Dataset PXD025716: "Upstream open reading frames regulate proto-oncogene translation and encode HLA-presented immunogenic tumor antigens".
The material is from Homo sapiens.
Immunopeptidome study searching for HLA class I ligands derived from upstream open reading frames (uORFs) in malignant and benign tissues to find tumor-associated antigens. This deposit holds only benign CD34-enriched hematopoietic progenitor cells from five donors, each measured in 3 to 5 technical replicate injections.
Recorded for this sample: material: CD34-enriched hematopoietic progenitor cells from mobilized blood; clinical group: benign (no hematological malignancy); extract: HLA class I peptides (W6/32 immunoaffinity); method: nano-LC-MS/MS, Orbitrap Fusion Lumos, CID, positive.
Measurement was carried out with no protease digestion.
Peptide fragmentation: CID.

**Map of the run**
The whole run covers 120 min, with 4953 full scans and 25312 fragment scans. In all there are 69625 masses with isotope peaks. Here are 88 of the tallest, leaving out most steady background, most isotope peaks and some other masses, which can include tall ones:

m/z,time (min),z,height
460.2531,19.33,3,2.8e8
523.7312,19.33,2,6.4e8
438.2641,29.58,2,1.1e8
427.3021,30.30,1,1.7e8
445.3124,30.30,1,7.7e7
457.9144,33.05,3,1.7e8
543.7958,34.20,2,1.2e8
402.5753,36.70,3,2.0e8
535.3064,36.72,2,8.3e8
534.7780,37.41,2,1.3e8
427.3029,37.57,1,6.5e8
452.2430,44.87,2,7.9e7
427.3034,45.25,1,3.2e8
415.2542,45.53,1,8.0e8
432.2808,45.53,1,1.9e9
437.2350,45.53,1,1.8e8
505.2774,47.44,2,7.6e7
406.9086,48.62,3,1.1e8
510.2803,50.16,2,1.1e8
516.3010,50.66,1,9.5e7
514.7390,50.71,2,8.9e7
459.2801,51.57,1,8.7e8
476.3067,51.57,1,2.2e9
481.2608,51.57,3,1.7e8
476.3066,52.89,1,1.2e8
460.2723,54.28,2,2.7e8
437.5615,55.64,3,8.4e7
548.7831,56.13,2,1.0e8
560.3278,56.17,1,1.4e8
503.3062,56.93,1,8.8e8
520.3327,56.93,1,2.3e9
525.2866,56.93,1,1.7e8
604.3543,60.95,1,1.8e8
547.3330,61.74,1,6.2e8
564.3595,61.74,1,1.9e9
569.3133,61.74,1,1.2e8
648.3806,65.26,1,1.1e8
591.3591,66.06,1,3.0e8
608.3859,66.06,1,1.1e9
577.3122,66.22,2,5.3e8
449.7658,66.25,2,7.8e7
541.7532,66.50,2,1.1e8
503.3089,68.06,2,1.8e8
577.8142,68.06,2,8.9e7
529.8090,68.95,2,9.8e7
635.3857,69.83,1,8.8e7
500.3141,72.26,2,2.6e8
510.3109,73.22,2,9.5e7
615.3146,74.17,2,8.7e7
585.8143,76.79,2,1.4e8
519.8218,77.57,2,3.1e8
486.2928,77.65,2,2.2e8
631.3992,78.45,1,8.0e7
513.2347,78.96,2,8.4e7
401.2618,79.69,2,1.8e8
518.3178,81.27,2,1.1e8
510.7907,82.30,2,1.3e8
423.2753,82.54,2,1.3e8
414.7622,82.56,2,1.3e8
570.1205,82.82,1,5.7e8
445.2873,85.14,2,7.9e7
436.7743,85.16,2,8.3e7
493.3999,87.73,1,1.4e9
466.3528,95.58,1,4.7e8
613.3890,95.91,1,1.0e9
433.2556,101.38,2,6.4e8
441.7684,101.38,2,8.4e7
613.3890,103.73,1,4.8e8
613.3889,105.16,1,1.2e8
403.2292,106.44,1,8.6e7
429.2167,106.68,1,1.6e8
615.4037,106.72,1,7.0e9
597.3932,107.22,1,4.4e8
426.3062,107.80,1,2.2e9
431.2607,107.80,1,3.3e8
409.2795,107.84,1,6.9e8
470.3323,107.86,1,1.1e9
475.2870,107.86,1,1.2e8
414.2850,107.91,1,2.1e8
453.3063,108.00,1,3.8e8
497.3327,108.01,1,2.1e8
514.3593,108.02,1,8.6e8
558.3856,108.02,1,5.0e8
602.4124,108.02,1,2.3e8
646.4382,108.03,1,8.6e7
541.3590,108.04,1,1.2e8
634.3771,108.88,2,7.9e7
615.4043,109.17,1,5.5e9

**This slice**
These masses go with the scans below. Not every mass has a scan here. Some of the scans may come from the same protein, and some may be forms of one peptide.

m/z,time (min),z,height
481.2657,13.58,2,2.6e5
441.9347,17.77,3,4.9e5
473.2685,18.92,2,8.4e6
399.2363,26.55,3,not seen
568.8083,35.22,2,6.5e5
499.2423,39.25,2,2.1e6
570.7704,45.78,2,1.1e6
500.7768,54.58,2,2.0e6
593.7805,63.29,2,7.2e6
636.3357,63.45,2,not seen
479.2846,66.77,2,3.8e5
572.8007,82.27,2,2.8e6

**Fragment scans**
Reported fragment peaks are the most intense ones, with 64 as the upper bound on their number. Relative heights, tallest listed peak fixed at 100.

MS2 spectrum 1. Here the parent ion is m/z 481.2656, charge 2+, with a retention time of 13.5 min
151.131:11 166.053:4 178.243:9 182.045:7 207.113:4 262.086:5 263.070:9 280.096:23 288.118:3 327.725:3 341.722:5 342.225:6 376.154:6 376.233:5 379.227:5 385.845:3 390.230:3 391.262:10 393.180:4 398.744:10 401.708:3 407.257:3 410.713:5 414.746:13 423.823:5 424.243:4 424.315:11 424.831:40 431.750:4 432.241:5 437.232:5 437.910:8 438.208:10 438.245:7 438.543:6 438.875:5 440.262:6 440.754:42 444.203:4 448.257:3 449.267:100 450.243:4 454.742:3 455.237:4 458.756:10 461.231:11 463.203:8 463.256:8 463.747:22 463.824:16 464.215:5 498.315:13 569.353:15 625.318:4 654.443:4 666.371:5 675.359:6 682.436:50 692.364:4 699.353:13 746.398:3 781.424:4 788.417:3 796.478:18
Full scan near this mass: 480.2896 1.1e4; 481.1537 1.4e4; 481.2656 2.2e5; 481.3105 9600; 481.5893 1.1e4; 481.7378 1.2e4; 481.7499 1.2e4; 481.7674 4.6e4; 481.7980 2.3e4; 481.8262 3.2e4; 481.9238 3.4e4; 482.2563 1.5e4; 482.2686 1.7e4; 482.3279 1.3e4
Fragment annotation:
y1 +M[Oxidation]	166.053
y2 +N	280.096
y3 +I	393.180
y4 +A	464.215
b3 +GRK	342.225
b5 +GV	498.315
b6 +A	569.353
b7 +I	682.436
b7^2	341.722
b8 +N	796.478
b8^2	398.744
y2-H2O	262.086
y2-NH3	263.070
y3-NH3	376.154
b8-NH3^2	390.230
a7	654.443
p-CH4SO^2	449.267
Sequence: GRKGVAINM[Oxidation]
Posterior probability: 0.99
Other contenders: none close
Protein: Eukaryotic initiation factor 4A-I (EIF4A1, P60842)

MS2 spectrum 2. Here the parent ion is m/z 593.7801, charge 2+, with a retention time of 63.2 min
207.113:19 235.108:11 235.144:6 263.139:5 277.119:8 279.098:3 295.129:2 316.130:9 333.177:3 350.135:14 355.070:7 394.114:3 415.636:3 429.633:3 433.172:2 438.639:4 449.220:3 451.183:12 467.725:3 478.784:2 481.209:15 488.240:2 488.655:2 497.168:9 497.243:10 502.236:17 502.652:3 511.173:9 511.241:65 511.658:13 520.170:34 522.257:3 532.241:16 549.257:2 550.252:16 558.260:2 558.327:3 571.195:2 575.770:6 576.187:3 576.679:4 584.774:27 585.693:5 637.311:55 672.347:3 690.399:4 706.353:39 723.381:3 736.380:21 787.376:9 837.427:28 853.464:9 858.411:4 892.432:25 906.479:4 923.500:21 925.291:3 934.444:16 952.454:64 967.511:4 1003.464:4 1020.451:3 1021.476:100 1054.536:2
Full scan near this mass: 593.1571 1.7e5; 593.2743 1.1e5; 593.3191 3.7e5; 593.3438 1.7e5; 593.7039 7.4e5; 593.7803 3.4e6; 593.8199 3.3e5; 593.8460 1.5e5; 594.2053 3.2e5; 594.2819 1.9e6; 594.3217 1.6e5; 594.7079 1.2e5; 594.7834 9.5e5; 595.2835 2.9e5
Fragment annotation:
y2 +EF	295.129
y3 +W	481.209
y4 +R	637.311
y5 +V	736.380
y6 +T	837.427
y7 +D	952.454
y8^2 +Y	558.260
b2 +AY	235.108
b3 +D	350.135
b4 +T	451.183
b5 +V	550.252
b6 +R	706.353
b7 +W	892.432
b8 +E	1021.476
b8^2	511.241
y2-H2O	277.119
y7-H2O	934.444
y7-H2O^2	467.725
y8-H2O^2	549.257
b4-H2O	433.172
b5-H2O	532.241
b8-H2O	1003.464
b8-H2O^2	502.236
a2	207.113
a5	522.257
p-H2O^2	584.774
int YD	279.098
int WE	316.130
Sequence: AYDTVRWEF
Posterior probability: 0.99
Other contenders: none close
Protein: Dipeptidyl peptidase 2 (DPP7, Q9UHL4)

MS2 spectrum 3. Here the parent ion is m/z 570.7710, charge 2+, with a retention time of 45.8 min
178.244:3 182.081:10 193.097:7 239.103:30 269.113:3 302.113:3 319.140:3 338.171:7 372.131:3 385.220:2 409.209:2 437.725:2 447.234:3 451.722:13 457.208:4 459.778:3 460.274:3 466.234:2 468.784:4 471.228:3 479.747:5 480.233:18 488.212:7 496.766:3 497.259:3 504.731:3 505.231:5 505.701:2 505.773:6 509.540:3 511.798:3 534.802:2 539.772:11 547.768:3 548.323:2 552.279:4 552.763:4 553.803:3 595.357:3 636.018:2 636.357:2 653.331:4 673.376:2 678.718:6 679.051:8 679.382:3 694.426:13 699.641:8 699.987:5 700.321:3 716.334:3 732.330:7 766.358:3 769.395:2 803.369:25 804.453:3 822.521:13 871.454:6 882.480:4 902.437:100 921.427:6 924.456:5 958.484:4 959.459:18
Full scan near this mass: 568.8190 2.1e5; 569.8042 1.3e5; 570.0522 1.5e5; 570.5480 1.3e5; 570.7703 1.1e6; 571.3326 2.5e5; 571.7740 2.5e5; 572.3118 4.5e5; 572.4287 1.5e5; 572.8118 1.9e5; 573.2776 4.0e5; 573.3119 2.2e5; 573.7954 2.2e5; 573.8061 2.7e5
Fragment annotation:
y1 +Y	182.081
y2 +G	239.103
y3 +V	338.171
y4 +A	409.209
y6 +PF	653.331
y8 +DR	924.456
b4	488.212
b6 +PF	732.330
b7 +A	803.369
b8 +V	902.437
b8^2	451.722
b9 +G	959.459
b9^2	480.233
b9-H2O^2	471.228
Sequence: SEDRPFAVGY
Posterior probability: 0.99
Other contenders: none close
Protein: Probable E3 ubiquitin-protein ligase HERC1 (HERC1, Q15751)

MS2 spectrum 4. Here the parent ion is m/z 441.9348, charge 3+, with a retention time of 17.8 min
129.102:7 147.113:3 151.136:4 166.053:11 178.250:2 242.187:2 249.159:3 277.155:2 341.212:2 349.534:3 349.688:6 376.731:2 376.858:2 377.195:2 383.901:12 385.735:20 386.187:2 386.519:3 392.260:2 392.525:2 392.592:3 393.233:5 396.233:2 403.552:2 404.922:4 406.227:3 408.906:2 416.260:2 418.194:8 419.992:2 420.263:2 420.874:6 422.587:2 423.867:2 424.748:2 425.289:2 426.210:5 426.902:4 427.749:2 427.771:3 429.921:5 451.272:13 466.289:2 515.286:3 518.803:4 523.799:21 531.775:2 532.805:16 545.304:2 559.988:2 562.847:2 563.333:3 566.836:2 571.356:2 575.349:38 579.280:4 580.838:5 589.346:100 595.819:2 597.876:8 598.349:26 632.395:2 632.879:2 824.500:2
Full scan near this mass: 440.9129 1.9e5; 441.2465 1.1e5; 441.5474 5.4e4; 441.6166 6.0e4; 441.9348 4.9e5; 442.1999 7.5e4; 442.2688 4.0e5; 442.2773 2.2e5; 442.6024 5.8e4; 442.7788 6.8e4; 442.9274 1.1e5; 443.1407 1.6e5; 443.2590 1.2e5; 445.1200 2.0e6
Fragment annotation:
y1 +K	147.113
b4	589.346
b7^2 +SPK	451.272
b8^2 +Y	532.805
y1-H2O	129.102
y2-H2O	242.187
y3-NH3	406.227
y7-NH3^2	416.260
y9-H2O^2	575.349
b4-H2O	571.356
b8-H2O^2	523.799
b9-NH3^2	580.838
int YL-CO	249.159
int YL	277.155
Sequence: RRYLSPKYIK
Posterior probability: 0.80
Other contenders: none close
Protein: Eukaryotic initiation factor 4A-I (EIF4A1, P60842), if the peptide is right

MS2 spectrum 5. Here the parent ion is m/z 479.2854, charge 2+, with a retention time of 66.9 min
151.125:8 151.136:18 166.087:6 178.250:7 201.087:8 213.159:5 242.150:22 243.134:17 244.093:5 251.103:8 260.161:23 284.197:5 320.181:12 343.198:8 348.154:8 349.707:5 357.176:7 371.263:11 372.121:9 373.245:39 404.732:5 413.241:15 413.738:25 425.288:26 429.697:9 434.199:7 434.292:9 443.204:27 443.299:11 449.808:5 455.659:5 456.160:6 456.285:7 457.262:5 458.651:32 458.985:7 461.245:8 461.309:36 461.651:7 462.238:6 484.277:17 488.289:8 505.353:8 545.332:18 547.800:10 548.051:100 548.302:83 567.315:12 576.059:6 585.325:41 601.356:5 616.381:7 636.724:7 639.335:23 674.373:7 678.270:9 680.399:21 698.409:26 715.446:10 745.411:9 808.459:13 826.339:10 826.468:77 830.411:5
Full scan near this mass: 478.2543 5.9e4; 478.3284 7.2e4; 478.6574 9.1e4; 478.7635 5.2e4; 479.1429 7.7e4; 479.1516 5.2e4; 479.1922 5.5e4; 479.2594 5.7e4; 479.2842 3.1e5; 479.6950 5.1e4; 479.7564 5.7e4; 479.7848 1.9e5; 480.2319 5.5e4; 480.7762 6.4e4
Fragment annotation:
y2 +QL	260.161
y3 +I	373.245
y5 +AT	545.332
y6 +E	674.373
y7 +A	745.411
b2 +VL	213.159
b3 +A	284.197
b4 +E	413.241
b5 +A	484.277
b6 +T	585.325
b7 +I	698.409
b8 +Q	826.468
y2-H2O	242.150
y2-NH3	243.134
y4-H2O	456.285
y4-NH3	457.262
b6-H2O	567.315
b7-H2O	680.399
b8-H2O	808.459
int TIQ	343.198
Sequence: VLAEATIQL
Posterior probability: 0.99
Other contenders: none close
Protein: Probable E3 ubiquitin-protein ligase HERC1 (HERC1, Q15751)

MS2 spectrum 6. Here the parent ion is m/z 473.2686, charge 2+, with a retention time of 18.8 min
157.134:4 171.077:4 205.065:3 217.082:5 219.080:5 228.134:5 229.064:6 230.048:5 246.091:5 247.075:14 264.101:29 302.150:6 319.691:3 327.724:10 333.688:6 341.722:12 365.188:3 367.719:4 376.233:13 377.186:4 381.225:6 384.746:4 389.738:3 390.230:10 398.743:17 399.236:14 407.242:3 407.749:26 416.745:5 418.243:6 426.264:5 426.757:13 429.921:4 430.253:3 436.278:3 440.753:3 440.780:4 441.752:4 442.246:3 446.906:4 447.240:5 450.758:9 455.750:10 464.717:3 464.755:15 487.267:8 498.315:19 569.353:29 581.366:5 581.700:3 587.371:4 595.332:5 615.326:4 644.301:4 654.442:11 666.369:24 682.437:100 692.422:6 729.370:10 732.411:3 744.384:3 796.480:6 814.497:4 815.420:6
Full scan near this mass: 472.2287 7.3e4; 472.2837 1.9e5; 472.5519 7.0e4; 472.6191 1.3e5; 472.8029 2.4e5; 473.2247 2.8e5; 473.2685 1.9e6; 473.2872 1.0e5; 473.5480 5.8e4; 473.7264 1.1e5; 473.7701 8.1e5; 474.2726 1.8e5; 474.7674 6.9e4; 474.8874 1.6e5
Against scan 1, this peptide measures about 15.99 Da lighter. Recurring here: that scan's b5, b6, b7, b7^2, b8 and b8^2. Shifted by that mass: scan 1's y2 to 264.101, y3 to 377.186.
Fragment annotation:
y2 +NM	264.101
y3 +I	377.186
y7	732.411
b5	498.315
b6 +A	569.353
b7 +I	682.437
b7^2	341.722
b8 +N	796.480
b8^2	398.743
y2-H2O	246.091
y2-NH3	247.075
b8-H2O^2	389.738
b8-NH3^2	390.230
a7	654.442
p-NH3^2	464.755
int IN	228.134
Sequence: GRKGVAINM
Posterior probability: 0.99
Other contenders: none close
Protein: Eukaryotic initiation factor 4A-I (EIF4A1, P60842)

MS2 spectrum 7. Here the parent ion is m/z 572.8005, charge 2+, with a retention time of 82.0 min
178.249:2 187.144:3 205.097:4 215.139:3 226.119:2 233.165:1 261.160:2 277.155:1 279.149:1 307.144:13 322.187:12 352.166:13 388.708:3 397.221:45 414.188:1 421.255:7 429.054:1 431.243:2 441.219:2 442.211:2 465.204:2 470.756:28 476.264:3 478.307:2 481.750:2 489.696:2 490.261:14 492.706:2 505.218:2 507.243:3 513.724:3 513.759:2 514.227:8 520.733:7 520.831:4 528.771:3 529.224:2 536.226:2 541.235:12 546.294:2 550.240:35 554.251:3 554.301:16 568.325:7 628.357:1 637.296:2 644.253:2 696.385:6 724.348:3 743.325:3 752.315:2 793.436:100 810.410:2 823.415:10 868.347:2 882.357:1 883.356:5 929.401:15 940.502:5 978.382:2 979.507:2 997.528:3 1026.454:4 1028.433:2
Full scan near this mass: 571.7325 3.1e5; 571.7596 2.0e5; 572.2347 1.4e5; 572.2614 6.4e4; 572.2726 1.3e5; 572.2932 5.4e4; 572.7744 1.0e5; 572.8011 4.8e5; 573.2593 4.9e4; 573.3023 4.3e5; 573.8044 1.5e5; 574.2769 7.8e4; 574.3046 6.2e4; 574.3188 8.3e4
Fragment annotation:
y2 +RF	322.187
y3 +V	421.255
y4 +F	568.325
y5 +Q	696.385
y6 +P	793.436
y6^2	397.221
y7 +F	940.502
y7^2	470.756
y8 +G	997.528
b2 +FG	205.097
b3 +F	352.166
b6 +PQF	724.348
b7 +V	823.415
b8 +R	979.507
b8^2	490.261
y6-NH3^2	388.708
b8-NH3^2	481.750
int PQ	226.119
int PQFVR	628.357
Sequence: FGFPQFVRF
Posterior probability: 0.99
Other contenders: none close
Protein: Ribonuclease H2 subunit A (RNASEH2A, O75792)

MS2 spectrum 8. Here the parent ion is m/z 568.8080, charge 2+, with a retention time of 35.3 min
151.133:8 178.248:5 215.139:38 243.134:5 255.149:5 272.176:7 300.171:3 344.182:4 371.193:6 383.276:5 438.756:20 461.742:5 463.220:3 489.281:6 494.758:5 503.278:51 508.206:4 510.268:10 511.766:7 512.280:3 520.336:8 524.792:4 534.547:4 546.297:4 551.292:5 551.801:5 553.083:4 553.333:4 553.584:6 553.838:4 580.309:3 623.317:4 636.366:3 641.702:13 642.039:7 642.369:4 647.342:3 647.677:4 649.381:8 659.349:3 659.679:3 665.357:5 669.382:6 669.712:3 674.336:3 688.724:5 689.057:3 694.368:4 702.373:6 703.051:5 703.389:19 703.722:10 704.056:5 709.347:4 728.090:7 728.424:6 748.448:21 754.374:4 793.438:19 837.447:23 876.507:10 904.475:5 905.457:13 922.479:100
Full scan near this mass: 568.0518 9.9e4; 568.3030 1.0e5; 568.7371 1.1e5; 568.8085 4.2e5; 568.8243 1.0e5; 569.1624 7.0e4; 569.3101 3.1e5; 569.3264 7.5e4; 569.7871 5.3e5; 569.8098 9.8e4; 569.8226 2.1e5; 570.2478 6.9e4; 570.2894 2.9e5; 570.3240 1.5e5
Fragment annotation:
y2 +PV	215.139
y3 +E	344.182
y5 +HV	580.309
y6 +E	709.347
y7 +K	837.447
b2 +WL	300.171
b5 +KEH	694.368
b6 +V	793.438
b7 +E	922.479
b7^2	461.742
b8^2 +P	510.268
b7-H2O	904.475
b7-NH3	905.457
a2	272.176
Sequence: WLKEHVEPV
Posterior probability: 0.99
Other contenders: none close
Protein: Ribonuclease H2 subunit A (RNASEH2A, O75792)

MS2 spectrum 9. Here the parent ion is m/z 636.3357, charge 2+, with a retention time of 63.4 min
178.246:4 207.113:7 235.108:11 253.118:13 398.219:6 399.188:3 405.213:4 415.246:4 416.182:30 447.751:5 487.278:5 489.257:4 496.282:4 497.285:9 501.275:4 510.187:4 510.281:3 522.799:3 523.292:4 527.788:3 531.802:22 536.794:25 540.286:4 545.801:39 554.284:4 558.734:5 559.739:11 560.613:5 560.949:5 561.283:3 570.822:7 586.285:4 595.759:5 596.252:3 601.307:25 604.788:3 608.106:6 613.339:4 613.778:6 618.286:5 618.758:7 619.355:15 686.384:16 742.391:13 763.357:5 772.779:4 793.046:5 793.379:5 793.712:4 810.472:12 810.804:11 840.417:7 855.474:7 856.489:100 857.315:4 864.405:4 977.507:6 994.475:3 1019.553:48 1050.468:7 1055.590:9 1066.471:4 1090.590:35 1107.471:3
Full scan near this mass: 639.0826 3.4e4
Fragment annotation:
y2 +AY	253.118
y3 +Y	416.182
y5 +GI	586.285
y6 +R	742.391
y7 +L	855.474
y9 +SL	1055.590
b6	686.384
b8 +GI	856.489
b9 +Y	1019.553
b9^2	510.281
b10 +A	1090.590
b10^2	545.801
y2-H2O	235.108
b4-H2O	399.188
b9-H2O^2	501.275
b10-H2O^2	536.794
int GIYA	405.213
Sequence: SESLLRGIYAY
Posterior probability: 0.99
Other contenders: none close
Protein: Eukaryotic initiation factor 4A-I (EIF4A1, P60842)

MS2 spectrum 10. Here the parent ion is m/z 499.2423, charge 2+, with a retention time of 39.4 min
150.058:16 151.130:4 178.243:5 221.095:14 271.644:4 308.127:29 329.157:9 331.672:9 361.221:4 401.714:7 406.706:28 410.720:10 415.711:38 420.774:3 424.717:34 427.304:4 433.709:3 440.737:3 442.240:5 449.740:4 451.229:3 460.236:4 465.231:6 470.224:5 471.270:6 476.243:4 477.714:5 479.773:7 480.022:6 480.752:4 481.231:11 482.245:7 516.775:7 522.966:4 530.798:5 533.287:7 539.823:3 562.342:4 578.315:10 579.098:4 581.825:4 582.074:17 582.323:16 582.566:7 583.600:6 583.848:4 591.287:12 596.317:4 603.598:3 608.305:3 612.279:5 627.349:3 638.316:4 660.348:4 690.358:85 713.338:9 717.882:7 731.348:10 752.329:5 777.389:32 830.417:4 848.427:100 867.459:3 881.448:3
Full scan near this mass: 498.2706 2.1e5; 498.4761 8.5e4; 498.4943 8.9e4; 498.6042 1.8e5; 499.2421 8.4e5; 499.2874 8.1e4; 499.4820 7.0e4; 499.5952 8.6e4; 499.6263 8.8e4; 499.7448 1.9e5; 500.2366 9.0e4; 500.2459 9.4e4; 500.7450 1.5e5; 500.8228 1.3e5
Fragment annotation:
y1 +M	150.058
y2 +A	221.095
y3 +S	308.127
b5	591.287
b6 +V	690.358
b7 +S	777.389
b8 +A	848.427
b8^2	424.717
y7-H2O	752.329
b8-H2O	830.417
b8-H2O^2	415.711
Sequence: ARDFTVSAM
Posterior probability: 0.99
Other contenders: none close
Protein: Eukaryotic initiation factor 4A-I (EIF4A1, P60842)

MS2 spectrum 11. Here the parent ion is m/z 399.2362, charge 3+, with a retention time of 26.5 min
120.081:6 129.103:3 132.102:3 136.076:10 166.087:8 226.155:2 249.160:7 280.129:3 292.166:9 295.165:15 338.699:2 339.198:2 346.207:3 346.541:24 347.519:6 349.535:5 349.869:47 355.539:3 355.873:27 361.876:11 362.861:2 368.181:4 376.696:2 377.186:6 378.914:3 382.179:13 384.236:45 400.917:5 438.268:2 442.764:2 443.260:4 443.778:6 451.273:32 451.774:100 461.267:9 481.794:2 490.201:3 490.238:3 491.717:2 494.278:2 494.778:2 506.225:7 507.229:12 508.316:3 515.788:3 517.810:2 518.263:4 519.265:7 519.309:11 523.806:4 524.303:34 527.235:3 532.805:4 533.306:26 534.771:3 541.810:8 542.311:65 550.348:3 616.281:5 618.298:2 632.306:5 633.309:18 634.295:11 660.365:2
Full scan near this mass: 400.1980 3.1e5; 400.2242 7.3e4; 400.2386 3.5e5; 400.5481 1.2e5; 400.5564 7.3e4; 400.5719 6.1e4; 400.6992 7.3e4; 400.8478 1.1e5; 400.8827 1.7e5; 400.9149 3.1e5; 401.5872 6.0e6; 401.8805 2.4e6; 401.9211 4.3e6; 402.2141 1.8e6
Fragment annotation:
y1 +I	132.102
y2 +Y	295.165
b5^2	338.699
b7^2 +PK	451.273
b8^2 +Y	532.805
b7-NH3^2	442.764
Y immonium	136.076
Sequence: RRYLSPKYI
Posterior probability: 0.75
Other contenders: none close
Protein: Eukaryotic initiation factor 4A-I (EIF4A1, P60842), if the peptide is right

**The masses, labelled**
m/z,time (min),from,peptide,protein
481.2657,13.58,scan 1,GRKGVAINM[Oxidation],EIF4A1
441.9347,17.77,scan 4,RRYLSPKYIK (uncertain),"EIF4A1, if the peptide is right"
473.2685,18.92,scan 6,GRKGVAINM,EIF4A1
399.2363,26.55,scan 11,RRYLSPKYI (uncertain),"EIF4A1, if the peptide is right"
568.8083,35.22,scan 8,WLKEHVEPV,RNASEH2A
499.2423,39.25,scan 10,ARDFTVSAM,EIF4A1
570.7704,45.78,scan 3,SEDRPFAVGY,HERC1
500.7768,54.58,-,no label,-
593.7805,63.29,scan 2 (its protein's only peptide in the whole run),AYDTVRWEF,DPP7 (rests on one peptide)
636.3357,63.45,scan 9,SESLLRGIYAY,EIF4A1
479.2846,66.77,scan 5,VLAEATIQL,HERC1
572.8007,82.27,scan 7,FGFPQFVRF,RNASEH2A

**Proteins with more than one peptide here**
- Scans 1, 6, 9 and 10: 3 peptides of Eukaryotic initiation factor 4A-I (EIF4A1, P60842). These scans cover residues 40-50, 294-302 and 367-375 of its 406 residues. Scans 4 and 11 may belong here too.
- Scans 3 and 5: 2 peptides of Probable E3 ubiquitin-protein ligase HERC1 (HERC1, Q15751). These scans cover residues 2211-2219 and 3592-3601 of its 4861 residues.
- Scans 7 and 8: 2 peptides of Ribonuclease H2 subunit A (RNASEH2A, O75792). These scans cover residues 219-236 of its 299 residues.